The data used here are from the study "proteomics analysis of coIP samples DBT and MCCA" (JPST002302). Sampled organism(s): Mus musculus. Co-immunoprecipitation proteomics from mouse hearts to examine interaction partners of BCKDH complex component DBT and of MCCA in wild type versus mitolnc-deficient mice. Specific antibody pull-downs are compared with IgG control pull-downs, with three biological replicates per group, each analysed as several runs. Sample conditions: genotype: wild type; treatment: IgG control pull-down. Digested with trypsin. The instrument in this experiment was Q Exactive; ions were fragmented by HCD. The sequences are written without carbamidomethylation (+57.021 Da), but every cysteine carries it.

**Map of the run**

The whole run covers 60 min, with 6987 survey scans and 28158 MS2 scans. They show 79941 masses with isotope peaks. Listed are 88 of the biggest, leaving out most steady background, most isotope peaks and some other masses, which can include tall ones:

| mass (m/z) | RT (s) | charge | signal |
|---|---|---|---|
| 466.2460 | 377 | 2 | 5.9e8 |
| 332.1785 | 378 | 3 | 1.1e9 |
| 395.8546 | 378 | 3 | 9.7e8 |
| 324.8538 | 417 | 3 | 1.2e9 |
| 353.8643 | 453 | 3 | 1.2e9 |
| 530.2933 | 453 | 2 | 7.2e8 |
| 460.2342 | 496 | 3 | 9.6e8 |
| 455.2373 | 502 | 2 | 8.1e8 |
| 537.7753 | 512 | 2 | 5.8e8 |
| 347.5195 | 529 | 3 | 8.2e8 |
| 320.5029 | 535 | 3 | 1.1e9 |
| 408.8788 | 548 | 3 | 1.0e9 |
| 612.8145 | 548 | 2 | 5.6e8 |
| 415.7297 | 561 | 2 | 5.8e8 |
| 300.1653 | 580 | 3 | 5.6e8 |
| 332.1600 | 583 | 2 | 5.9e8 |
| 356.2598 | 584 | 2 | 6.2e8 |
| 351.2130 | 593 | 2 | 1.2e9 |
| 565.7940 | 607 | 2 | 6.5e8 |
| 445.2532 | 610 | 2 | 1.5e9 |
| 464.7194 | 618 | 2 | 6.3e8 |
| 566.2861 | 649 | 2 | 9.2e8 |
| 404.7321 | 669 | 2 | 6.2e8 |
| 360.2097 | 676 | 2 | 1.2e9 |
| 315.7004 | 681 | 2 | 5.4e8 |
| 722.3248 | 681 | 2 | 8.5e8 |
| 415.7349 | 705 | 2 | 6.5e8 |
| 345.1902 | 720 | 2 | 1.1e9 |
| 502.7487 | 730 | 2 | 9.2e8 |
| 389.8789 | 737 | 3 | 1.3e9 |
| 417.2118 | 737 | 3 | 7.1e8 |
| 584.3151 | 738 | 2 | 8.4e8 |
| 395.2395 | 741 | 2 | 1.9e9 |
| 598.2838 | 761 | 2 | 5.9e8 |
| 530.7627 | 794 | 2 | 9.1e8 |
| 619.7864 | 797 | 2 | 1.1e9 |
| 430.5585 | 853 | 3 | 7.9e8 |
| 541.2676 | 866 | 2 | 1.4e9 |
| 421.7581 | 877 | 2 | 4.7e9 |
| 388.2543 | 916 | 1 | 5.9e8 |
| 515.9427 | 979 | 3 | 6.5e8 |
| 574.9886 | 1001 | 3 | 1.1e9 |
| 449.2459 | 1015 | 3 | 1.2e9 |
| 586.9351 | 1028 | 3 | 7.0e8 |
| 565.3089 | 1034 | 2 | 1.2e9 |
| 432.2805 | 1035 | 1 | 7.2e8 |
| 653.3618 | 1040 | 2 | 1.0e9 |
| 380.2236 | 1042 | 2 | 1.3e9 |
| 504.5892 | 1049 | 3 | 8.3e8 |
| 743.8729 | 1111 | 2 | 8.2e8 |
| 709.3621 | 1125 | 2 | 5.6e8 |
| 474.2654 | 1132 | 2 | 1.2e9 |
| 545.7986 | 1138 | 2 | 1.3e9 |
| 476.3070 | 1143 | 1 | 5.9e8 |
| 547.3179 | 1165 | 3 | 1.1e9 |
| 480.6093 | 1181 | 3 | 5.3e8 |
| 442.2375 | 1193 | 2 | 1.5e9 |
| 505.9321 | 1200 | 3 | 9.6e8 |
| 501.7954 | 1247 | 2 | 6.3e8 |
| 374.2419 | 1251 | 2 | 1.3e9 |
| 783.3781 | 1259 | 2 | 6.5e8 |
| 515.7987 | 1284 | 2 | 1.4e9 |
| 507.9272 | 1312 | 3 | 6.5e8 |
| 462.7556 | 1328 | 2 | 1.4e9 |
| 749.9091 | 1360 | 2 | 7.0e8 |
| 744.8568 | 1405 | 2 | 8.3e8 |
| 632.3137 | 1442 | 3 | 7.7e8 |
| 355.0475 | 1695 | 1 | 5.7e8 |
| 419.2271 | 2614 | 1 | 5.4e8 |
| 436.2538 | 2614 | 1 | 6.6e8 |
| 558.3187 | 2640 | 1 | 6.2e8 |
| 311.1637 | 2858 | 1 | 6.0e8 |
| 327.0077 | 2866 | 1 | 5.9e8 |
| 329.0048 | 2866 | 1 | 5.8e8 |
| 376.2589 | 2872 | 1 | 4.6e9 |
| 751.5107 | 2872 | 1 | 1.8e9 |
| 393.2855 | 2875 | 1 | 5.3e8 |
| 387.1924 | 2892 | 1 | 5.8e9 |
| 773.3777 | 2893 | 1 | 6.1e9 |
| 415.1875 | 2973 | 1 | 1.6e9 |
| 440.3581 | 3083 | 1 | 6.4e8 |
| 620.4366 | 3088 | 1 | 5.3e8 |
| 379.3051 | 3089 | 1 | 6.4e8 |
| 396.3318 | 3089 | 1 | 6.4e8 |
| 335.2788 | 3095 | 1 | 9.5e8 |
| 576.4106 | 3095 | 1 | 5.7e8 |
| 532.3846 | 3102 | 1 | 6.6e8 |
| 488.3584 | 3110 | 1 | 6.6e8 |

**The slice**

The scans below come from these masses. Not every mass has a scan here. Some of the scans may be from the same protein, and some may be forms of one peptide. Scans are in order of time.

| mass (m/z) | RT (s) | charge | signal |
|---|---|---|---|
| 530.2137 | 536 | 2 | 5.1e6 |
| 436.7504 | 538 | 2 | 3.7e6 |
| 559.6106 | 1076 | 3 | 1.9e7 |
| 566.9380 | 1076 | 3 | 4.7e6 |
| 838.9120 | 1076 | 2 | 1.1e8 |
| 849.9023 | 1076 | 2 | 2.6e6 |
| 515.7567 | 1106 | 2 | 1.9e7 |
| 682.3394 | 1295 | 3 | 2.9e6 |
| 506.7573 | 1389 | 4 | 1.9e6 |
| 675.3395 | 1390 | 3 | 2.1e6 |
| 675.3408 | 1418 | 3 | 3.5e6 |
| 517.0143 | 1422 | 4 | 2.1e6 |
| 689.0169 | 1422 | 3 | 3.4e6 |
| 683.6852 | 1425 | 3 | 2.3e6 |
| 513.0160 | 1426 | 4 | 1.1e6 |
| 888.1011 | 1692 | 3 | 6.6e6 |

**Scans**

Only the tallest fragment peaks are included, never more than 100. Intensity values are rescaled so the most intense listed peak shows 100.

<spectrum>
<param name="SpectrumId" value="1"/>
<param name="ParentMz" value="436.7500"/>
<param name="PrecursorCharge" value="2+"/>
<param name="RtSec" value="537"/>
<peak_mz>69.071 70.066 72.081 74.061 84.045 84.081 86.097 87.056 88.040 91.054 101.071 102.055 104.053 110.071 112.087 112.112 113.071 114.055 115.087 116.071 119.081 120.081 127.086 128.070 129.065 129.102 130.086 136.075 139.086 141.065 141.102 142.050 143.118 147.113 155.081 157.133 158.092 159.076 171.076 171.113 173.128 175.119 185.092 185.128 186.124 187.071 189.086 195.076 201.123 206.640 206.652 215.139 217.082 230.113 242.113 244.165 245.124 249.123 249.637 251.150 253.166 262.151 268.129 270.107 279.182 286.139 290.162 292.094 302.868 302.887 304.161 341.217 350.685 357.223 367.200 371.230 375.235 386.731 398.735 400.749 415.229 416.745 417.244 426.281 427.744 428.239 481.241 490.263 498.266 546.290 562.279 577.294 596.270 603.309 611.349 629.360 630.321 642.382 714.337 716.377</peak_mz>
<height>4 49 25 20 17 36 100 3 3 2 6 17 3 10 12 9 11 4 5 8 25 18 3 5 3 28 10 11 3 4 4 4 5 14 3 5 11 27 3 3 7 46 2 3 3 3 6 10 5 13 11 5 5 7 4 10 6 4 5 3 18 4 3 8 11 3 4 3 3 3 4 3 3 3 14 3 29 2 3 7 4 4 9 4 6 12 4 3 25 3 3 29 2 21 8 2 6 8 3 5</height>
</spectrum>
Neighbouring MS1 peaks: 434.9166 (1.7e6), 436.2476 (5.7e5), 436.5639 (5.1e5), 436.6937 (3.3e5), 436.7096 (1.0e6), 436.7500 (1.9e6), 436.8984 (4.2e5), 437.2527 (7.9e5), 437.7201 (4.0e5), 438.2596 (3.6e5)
Labelled peaks: immonium L/I 86.097, immonium D 88.040, immonium R-NH3 112.087, a1 112.112, y1-NH3 158.092, y1 175.119, y2-NH3 245.124, b4++ 249.637, y2 262.151, b2-NH3 279.182, y3-H2O 357.223, y6++ 367.200, y3 375.235, parent-H2O++ 427.744, parent-NH3++ 428.239, b4-NH3 481.241, y4 490.263, b4 498.266, y5 577.294, b5 611.349
Interpretation: [Delta:H(2)C(2)]-LRSDLSR, highly likely
Source protein: Myosin-6 (Myh6, Q02566) (or a close relative)

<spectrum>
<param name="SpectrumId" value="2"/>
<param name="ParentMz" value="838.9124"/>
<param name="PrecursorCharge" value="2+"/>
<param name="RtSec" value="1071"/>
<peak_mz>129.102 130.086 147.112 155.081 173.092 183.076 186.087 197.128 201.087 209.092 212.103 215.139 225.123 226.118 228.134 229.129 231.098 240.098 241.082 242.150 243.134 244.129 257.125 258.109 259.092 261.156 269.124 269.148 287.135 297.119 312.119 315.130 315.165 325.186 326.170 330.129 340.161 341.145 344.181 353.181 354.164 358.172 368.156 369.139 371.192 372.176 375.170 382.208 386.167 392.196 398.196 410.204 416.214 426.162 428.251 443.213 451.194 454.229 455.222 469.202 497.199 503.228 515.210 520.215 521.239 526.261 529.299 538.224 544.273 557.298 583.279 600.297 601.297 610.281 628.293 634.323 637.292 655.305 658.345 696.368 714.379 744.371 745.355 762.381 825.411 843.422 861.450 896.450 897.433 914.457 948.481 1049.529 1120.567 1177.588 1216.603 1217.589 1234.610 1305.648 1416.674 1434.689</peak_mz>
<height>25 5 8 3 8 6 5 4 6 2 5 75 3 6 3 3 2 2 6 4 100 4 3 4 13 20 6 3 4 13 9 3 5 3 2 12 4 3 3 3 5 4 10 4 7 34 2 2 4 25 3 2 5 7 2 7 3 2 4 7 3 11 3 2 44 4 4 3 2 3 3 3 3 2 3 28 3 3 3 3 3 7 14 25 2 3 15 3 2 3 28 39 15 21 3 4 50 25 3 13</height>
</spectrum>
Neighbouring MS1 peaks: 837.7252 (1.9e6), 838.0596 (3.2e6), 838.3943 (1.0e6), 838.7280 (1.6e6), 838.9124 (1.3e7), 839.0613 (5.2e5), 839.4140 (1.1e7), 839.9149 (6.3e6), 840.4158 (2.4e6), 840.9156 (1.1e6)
Labelled peaks: y1-H2O 129.102, y1-NH3 130.086, y1 147.112, internal AT-H2O 155.081, internal AT 173.092, internal EA-H2O 183.076, internal AGG 186.087, internal EA 201.087, a2 215.139, b2-H2O 225.123, internal VQ 228.134, internal EE-CO 231.098, internal EAG-H2O 240.098, internal EE-H2O 241.082, internal QI 242.150, b2 243.134, y2-NH3 244.129, internal AGGA 257.125, internal EAG 258.109, internal EE 259.092, y2 261.156, internal GGAT 287.135, internal EEA-H2O 312.119, internal EAGG 315.130, internal SVQ 315.165, internal EEA 330.129, a3 344.181, internal QIE-H2O 353.181, b3-H2O 354.164, internal QIE 371.192, b3 372.176, y3-NH3 375.170, y3 392.196, internal TSVQ 416.214, internal SVQI 428.251, b4 443.213, y4-H2O 503.228, y4 521.239, a7 600.297, b7-H2O 610.281, b7 628.293, y5 634.323, y6-H2O 744.371, y6-NH3 745.355, y6 762.381, y7 861.450, b10-H2O 897.433, y8 948.481, y9 1049.529, y10 1120.567, y11 1177.588, y12-H2O 1216.603, y12-NH3 1217.589, y12 1234.610, y13 1305.648, b14 1416.674, y14 1434.689
Interpretation: LEEAGGATSVQIEMNK, almost certain
Source protein: Myosin-6 (Myh6, Q02566) (or a close relative)

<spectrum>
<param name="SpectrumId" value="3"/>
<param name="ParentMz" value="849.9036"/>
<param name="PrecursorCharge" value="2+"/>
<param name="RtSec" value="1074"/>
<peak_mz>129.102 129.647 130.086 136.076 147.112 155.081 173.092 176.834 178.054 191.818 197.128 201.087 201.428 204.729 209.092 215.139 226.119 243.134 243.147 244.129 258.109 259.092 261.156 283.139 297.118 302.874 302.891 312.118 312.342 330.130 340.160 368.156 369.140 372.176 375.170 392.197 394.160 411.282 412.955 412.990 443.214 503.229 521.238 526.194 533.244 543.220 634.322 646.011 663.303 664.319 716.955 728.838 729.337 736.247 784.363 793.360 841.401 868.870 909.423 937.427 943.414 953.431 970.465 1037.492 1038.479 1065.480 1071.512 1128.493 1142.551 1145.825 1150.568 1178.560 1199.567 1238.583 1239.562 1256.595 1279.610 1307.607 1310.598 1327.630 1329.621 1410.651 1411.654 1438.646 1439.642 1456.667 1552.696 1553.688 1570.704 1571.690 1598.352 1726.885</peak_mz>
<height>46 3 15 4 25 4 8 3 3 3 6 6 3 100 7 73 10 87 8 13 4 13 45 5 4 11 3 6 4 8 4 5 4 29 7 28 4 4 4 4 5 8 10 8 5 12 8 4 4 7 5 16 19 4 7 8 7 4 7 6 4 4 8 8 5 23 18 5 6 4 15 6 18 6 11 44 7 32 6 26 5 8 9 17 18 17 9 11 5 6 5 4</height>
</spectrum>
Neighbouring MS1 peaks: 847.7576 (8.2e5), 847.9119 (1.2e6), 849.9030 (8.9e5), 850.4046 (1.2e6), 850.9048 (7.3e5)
Labelled peaks: none made
Interpretation: unidentified

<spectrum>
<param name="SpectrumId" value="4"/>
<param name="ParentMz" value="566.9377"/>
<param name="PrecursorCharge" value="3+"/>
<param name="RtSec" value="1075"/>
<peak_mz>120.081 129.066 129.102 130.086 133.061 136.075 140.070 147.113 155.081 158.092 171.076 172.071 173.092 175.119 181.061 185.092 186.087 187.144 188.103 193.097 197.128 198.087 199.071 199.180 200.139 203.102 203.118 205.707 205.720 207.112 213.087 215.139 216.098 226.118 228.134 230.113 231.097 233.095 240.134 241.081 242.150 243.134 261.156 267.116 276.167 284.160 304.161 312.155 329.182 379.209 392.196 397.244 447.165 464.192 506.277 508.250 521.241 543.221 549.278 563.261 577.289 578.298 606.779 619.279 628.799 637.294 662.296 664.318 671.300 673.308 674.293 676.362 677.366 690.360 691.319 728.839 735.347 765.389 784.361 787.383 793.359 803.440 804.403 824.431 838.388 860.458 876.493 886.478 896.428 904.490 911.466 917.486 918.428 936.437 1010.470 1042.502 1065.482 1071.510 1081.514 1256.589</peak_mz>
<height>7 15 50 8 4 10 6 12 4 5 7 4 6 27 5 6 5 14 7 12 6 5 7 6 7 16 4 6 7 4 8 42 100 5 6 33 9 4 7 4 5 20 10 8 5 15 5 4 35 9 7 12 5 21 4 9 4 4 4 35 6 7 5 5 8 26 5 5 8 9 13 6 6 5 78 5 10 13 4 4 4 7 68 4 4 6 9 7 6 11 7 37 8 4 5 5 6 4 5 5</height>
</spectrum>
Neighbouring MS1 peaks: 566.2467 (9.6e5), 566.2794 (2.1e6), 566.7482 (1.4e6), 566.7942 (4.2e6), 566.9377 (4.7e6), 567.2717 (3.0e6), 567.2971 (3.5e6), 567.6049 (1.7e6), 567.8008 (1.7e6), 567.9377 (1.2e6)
Labelled peaks: y1-H2O 129.102, y1-NH3 130.086, y1 147.113, a2 215.139, b2 243.134, y2 261.156, y3 392.196, y4 543.221, y10-NH3++ 563.261, y12++ 628.799, y13++ 664.318, y14++ 728.839, y6 784.361, y15++ 793.359, y9 1071.510, y12 1256.589
Interpretation: LEEAGGATSVQIEMNK + a sodium ion in place of a proton (+21.982 Da) (site open), about even
Source protein: Myosin-6 (Myh6, Q02566) (or a close relative), if the peptide is right

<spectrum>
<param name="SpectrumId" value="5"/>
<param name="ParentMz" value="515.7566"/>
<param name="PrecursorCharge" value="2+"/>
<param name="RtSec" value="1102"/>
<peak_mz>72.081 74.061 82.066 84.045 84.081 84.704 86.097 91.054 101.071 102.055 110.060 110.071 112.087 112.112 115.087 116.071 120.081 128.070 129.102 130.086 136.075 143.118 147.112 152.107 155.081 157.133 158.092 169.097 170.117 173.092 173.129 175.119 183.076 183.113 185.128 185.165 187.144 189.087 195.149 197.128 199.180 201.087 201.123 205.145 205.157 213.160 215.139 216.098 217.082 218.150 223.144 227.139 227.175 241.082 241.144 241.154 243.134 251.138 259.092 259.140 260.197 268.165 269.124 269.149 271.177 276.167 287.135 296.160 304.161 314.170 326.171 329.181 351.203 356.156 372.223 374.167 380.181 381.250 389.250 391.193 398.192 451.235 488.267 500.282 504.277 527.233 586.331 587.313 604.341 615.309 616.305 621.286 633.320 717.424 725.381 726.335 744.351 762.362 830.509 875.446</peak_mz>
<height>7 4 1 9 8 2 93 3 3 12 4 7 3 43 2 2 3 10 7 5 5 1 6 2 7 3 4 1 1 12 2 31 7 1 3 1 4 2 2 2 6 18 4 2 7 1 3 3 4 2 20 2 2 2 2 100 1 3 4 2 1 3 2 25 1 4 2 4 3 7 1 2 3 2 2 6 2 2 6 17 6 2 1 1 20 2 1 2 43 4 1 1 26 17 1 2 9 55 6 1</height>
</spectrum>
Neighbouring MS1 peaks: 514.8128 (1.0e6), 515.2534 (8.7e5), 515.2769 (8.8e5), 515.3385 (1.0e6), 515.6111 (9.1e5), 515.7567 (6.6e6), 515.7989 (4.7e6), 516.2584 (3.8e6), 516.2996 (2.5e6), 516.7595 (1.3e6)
Labelled peaks: immonium E-H2O 84.045, immonium L/I 86.097, immonium E 102.055, immonium R-NH3 112.087, a1 128.070, y1-NH3 158.092, internal IS-CO 173.129, y1 175.119, internal IS-H2O 183.113, internal SE-CO 189.087, internal IS 201.123, internal LE-CO 215.139, internal SE 217.082, internal EE-H2O 241.082, a2 241.154, internal LE 243.134, b2-H2O 251.138, internal EE 259.092, b2 269.149, y2-NH3 287.135, y2 304.161, y3-NH3 374.167, b3-H2O 380.181, y3 391.193, b3 398.192, y4 504.277, b4 527.233, y5-H2O 615.309, y5 633.320, y6-H2O 744.351, y6 762.362, y7 875.446
Interpretation: [Delta:H(2)C(2)]-ELEEISER, about even; alternatively [Delta:H(2)C(2)]-ELEELSER, about even
Mass alone cannot separate the I and L versions.
Source protein: Myosin-6 (Myh6, Q02566) (or a close relative)

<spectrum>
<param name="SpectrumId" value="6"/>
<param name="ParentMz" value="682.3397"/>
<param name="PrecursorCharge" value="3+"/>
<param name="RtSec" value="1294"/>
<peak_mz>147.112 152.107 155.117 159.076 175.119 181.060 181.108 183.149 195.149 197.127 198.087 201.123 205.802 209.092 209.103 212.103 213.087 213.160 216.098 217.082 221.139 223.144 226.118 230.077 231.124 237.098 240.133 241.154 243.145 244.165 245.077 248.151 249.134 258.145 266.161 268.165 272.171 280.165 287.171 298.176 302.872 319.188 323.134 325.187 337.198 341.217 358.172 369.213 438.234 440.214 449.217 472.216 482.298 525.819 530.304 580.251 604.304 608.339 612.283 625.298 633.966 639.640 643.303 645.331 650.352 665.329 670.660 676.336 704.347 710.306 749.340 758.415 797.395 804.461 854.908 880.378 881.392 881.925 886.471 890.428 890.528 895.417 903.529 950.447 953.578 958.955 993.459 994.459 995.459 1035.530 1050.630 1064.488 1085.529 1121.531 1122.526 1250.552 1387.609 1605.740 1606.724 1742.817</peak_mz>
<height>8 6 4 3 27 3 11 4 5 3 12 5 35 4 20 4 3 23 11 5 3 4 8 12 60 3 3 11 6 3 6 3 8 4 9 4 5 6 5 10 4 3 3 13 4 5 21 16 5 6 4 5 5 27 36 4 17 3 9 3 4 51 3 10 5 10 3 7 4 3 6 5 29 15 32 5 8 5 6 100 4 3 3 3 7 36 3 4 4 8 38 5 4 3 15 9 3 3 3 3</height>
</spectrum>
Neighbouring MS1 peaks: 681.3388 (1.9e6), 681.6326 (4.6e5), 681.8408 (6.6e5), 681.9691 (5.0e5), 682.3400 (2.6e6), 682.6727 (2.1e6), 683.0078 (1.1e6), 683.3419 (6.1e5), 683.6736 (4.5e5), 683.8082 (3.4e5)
Labelled peaks: y1 175.119, internal SVA-H2O 240.133, b2-H2O 248.151, b2-NH3 249.134, internal SVA 258.145, b2 266.161, b3-H2O 319.188, b3 337.198, y4 530.304, y17+++ 639.640, y5 645.331, parent-H2O+++ 676.336, y12++ 704.347, y6 758.415, y14++ 797.395, y15++ 854.908, y7 886.471, y16++ 890.428, y17-NH3++ 950.447, y17++ 958.955, b16 1742.817
Interpretation: KHADSVAELGEQIDNLQR + a sodium ion in place of a proton (+21.982 Da) (site open), highly likely
Source protein: Myosin-6 (Myh6, Q02566) (or a close relative)

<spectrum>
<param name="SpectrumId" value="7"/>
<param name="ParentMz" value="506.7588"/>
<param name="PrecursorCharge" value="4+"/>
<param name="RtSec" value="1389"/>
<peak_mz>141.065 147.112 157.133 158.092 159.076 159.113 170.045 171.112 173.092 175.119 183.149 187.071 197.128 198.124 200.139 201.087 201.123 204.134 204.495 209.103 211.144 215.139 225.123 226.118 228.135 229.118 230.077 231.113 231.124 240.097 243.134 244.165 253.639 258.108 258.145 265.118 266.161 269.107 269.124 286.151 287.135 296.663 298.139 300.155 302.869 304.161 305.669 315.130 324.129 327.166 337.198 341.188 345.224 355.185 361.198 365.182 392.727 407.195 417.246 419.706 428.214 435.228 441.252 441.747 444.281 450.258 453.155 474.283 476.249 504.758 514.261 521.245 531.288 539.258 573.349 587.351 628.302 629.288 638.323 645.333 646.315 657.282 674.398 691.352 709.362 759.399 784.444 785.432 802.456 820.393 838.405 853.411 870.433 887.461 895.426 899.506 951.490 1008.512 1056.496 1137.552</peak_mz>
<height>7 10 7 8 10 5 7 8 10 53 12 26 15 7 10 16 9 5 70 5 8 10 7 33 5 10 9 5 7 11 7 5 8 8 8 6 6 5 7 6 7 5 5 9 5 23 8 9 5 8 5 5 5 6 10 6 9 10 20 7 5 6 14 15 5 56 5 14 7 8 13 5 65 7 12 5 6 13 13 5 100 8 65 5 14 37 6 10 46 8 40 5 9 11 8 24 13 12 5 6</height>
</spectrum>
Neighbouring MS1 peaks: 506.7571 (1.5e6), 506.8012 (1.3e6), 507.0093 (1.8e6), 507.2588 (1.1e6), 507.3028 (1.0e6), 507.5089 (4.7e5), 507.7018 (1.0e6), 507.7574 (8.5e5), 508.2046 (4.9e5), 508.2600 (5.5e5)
Compared with scan 6, this peptide measures about 20.99 Da lighter. The peaks in common include that scan's b2, b3 and y1.
Labelled peaks: y1-NH3 158.092, y1 175.119, internal SVA 258.145, b2 266.161, y2-H2O 286.151, y2-NH3 287.135, internal VAE 300.155, y2 304.161, internal GEQ 315.130, internal HAD 324.129, b3 337.198, b7++ 355.185, y3 417.246, b8++ 419.706, internal LGEQ 428.214, y7-H2O++ 435.228, b9++ 476.249, b10++ 504.758, y4-NH3 514.261, b5-H2O 521.245, y4 531.288, b5 539.258, y5-H2O 628.302, y5-NH3 629.288, b6 638.323, y5 646.315, b7-H2O 691.352, b7 709.362, y6 759.399, b8-H2O 820.393, b8 838.405, y7-NH3 870.433, y7 887.461, b9 951.490, b10 1008.512, y9-NH3 1056.496, b11 1137.552
Interpretation: KHADSVAELGEQIDNLQ[Deamidated]R, almost certain
Source protein: Myosin-6 (Myh6, Q02566) (or a close relative)

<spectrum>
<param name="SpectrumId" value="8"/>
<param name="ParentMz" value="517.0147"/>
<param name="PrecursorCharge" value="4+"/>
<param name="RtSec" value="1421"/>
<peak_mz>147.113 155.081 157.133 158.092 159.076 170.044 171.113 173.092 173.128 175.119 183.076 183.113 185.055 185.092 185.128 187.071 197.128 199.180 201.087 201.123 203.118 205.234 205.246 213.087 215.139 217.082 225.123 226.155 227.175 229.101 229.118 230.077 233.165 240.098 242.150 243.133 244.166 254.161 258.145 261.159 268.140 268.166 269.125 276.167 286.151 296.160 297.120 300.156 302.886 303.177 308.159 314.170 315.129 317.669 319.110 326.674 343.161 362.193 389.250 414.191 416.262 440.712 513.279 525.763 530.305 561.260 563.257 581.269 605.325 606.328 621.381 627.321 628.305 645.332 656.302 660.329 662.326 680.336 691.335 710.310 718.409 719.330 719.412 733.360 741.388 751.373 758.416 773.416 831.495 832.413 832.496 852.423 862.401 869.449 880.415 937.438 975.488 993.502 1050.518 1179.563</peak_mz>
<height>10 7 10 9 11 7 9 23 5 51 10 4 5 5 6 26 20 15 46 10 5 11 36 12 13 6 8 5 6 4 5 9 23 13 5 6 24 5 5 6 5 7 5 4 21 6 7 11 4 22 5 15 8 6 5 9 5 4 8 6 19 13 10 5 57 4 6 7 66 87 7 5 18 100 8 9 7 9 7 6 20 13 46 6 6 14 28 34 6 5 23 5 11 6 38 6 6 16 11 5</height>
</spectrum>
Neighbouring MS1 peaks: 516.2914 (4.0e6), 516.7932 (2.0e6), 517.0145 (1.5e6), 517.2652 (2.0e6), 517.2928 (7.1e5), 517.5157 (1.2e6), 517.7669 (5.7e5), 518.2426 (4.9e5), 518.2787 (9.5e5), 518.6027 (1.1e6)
Relative to scan 6, the neutral mass is about 20.03 Da heavier. Shared peaks include scan 6's y1, y4, y5 and y6.
Labelled peaks: y1-NH3 158.092, b1 171.113, y1 175.119, internal SVA 258.145, y2-NH3 286.151, internal AEL-H2O 296.160, internal GEQ-H2O 297.120, internal VAE 300.156, y2 303.177, internal AEL 314.170, internal GEQ 315.129, internal IDN 343.161, y3 416.262, b8++ 440.712, y4-NH3 513.279, b10++ 525.763, y4 530.305, b5-H2O 563.257, b5 581.269, y5-H2O 627.321, y5-NH3 628.305, y5 645.332, b6-H2O 662.326, b6 680.336, b7-H2O 733.360, y6-NH3 741.388, b7 751.373, y6 758.416, a8 852.423, b8-H2O 862.401, y7-NH3 869.449, b8 880.415, b9-H2O 975.488, b9 993.502, b10 1050.518, b11 1179.563
Interpretation: [Acetyl]-KHADSVAELGEQIDNLQR, highly likely
Source protein: Myosin-6 (Myh6, Q02566) (or a close relative)

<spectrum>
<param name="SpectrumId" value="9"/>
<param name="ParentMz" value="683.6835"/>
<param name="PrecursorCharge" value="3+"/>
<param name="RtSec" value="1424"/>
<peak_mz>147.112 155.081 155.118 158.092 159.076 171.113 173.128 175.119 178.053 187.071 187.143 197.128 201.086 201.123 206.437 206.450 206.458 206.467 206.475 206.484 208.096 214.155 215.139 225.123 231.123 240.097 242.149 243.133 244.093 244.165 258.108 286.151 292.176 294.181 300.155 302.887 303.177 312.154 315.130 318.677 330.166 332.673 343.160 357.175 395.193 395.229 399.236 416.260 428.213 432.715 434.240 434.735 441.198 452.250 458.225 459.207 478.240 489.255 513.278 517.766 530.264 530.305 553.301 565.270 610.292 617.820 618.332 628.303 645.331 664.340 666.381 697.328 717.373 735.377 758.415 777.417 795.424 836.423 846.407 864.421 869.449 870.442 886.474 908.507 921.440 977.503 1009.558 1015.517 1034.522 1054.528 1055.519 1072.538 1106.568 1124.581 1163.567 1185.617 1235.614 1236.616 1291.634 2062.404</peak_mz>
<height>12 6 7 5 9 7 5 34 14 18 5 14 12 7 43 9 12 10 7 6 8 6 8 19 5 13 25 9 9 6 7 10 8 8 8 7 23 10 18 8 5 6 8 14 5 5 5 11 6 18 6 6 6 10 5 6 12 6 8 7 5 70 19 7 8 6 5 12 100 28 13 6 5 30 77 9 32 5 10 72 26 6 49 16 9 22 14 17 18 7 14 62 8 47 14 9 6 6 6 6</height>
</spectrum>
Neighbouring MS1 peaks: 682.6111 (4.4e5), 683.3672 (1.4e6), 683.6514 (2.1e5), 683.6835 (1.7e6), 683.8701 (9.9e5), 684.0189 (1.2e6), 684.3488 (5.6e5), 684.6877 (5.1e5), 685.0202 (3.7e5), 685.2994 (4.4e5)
Relative to scan 6, the neutral mass is about 4.03 Da heavier. The peaks in common include that scan's y1, y4, y5, y6 and y7.
Labelled peaks: b1 155.118, y1-NH3 158.092, internal AD-CO 159.076, internal VA 171.113, y1 175.119, internal AD 187.071, internal AE 201.086, internal QI-CO 214.155, internal EL-CO 215.139, internal EL-H2O 225.123, internal EQ-H2O 240.097, internal QI 242.149, internal EL 243.133, internal EQ 258.108, y2-NH3 286.151, b2 292.176, internal VAE 300.155, y2 303.177, internal GEQ 315.130, b6++ 332.673, internal IDN 343.160, internal QID 357.175, y3-NH3 399.236, y3 416.260, internal LGEQ 428.213, b8++ 432.715, y7-H2O++ 434.735, b4 478.240, b9++ 489.255, y4-NH3 513.278, b10++ 517.766, y4 530.305, b5 565.270, y5-NH3 628.303, y5 645.331, b6 664.340, b7-H2O 717.373, b7 735.377, y6 758.415, a8 836.423, b8-H2O 846.407, b8 864.421, y7-NH3 869.449, y7 886.474, b9 977.503, y8 1015.517, b10 1034.522, y9-H2O 1054.528, y9-NH3 1055.519, y9 1072.538, b11 1163.567, y10 1185.617, b12 1291.634
Interpretation: [Delta:H(2)C(2)]-KHADSVAELGEQIDNLQR, highly likely
Source protein: Myosin-6 (Myh6, Q02566) (or a close relative)

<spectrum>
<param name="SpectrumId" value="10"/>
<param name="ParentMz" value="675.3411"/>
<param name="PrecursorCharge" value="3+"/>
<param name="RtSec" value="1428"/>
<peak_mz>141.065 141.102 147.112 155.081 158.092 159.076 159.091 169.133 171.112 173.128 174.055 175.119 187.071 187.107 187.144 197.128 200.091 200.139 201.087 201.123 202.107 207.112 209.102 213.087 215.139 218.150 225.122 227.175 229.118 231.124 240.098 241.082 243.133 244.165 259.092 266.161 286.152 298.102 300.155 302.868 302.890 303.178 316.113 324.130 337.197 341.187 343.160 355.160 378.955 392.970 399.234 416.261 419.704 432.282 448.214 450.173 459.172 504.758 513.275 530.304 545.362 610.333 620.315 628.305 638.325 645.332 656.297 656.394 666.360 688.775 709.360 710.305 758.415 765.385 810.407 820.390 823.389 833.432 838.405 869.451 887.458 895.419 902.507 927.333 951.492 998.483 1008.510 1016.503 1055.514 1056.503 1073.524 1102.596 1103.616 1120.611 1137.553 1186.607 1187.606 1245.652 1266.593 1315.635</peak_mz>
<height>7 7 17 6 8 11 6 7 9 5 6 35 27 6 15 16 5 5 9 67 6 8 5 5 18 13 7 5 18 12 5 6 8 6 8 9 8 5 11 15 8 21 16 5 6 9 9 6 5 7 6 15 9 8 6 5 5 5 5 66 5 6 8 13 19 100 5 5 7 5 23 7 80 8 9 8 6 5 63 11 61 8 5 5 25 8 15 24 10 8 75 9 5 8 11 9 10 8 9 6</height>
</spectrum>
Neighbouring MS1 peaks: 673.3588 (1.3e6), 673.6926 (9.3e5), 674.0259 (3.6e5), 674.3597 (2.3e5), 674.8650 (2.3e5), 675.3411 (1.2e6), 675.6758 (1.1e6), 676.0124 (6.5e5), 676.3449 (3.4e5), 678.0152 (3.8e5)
The same neutral mass as scan 7, in a different charge state. A modification may sit on another residue here, which would move the fragments between the two sites. Recurring here: that scan's b8, b8++, b9, b10, b10++, b11, y1 and y7.
Labelled peaks: y1-NH3 158.092, internal AD-CO 159.076, internal VA 171.112, y1 175.119, internal AD 187.071, internal SV 187.107, internal AE 201.087, internal ID-CO 201.123, internal HA 209.102, internal EL-CO 215.139, internal EL-H2O 225.122, internal ID 229.118, internal EQ[Deamidated]-H2O 241.082, internal EL 243.133, internal EQ[Deamidated] 259.092, b2 266.161, y2-NH3 286.152, internal GEQ[Deamidated]-H2O 298.102, internal VAE 300.155, y2 303.178, internal GEQ[Deamidated] 316.113, internal HAD 324.130, b3 337.197, internal IDN 343.160, y3-NH3 399.234, y3 416.261, b8++ 419.704, b10++ 504.758, y4-NH3 513.275, y4 530.304, a6 610.333, b6-H2O 620.315, y5-NH3 628.305, b6 638.325, y5 645.332, b7 709.360, y6 758.415, a8 810.407, b8-H2O 820.390, b8 838.405, y7-H2O 869.451, y7 887.458, b9 951.492, y8-H2O 998.483, b10 1008.510, y8 1016.503, y9-H2O 1055.514, y9-NH3 1056.503, y9 1073.524, b11 1137.553, y10 1186.607, y10 M+1 1187.606, b12 1266.593
Interpretation: KHADSVAELGEQ[Deamidated]IDNLQR, almost certain
Source protein: Myosin-6 (Myh6, Q02566) (or a close relative)

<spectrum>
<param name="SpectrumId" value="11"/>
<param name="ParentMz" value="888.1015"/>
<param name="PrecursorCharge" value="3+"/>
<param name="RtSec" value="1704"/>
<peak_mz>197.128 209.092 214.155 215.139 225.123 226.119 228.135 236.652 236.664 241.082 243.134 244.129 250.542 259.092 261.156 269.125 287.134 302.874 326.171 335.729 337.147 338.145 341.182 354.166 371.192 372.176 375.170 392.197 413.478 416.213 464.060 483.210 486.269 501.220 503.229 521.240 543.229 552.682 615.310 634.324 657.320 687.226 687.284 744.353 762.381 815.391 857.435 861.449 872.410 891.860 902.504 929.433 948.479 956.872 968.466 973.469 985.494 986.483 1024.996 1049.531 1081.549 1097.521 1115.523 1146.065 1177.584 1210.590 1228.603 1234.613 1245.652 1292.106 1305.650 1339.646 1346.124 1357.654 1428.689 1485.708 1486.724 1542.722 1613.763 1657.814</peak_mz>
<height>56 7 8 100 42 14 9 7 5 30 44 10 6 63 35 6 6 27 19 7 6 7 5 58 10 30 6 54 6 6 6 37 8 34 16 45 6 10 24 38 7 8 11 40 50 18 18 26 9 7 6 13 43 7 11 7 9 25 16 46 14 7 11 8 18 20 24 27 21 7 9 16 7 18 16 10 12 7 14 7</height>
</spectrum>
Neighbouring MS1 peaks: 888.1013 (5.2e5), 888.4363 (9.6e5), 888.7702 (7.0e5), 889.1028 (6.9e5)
Compared with scan 2, this peptide measures about 985.47 Da heavier. Shared peaks include that scan's y5, y6, y7, y8, y9, y11, y12 and y13. Moved by the same mass: scan 2's b2 to 1228.603 (b10 here), b3 to 1357.654 (b11 here), b4 to 1428.689 (b12 here), b7 to 1613.763 (b15 here).
Labelled peaks: a2 215.139, b2-H2O 225.123, internal VQ 228.135, internal EE-H2O 241.082, b2 243.134, y2-NH3 244.129, internal EE 259.092, y2 261.156, internal GGAT 287.134, b3-H2O 354.166, internal QIE 371.192, b3 372.176, y3-NH3 375.170, y3 392.197, internal TSVQ 416.213, b4-H2O 483.210, internal ISER 486.269, b4 501.220, y4-H2O 503.229, y4 521.240, y5 634.324, y6 762.381, y7 861.449, y8 948.479, b8-H2O 968.466, b8 986.483, y19++ 1024.996, y9 1049.531, y20++ 1081.549, y21++ 1146.065, y11 1177.584, y22++ 1210.590, b10 1228.603, y12 1234.613, y13 1305.650, b11-H2O 1339.646, b11 1357.654, b12 1428.689, b13 1485.708, b14 1542.722, b15 1613.763
Interpretation: ELEEISERLEEAGGATSVQIEMNK, almost certain
Source protein: Myosin-6 (Myh6, Q02566) (or a close relative)

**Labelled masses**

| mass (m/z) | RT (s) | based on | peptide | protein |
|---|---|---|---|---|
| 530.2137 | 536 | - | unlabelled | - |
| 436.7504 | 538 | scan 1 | [Delta:H(2)C(2)]-LRSDLSR | Myh6 (or a close relative) |
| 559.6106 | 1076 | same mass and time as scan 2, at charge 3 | LEEAGGATSVQIEMNK | Myh6 (or a close relative) |
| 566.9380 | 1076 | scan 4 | LEEAGGATSVQIEMNK with a sodium ion in place of a proton (+21.982 Da) (unlocalised) (only a guess) | Myh6 (or a close relative), if the peptide is right |
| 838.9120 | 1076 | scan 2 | LEEAGGATSVQIEMNK | Myh6 (or a close relative) |
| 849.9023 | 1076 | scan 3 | unlabelled | - |
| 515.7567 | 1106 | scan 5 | [Delta:H(2)C(2)]-ELEEISER (I or L uncertain) | Myh6 (or a close relative) |
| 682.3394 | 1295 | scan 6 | KHADSVAELGEQIDNLQR with a sodium ion in place of a proton (+21.982 Da) (unlocalised) | Myh6 (or a close relative) |
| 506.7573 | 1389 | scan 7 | KHADSVAELGEQIDNLQ[Deamidated]R | Myh6 (or a close relative) |
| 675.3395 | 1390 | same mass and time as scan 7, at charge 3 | KHADSVAELGEQIDNLQ[Deamidated]R | Myh6 (or a close relative) |
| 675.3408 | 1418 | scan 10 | KHADSVAELGEQ[Deamidated]IDNLQR | Myh6 (or a close relative) |
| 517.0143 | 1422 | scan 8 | [Acetyl]-KHADSVAELGEQIDNLQR | Myh6 (or a close relative) |
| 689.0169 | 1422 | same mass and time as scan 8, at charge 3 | [Acetyl]-KHADSVAELGEQIDNLQR | Myh6 (or a close relative) |
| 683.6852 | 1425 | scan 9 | [Delta:H(2)C(2)]-KHADSVAELGEQIDNLQR | Myh6 (or a close relative) |
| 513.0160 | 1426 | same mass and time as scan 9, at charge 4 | [Delta:H(2)C(2)]-KHADSVAELGEQIDNLQR | Myh6 (or a close relative) |
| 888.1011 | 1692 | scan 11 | ELEEISERLEEAGGATSVQIEMNK | Myh6 (or a close relative) |

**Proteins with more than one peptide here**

- Scans 1, 2, 5, 6, 7, 8, 9, 10 and 11: 5 peptides of Myosin-6 (Myh6, Q02566). These scans cover residues 1137-1167 and 1197-1214 of its 1938 residues. Each could also come from a close relative. Scan 4 may belong here too.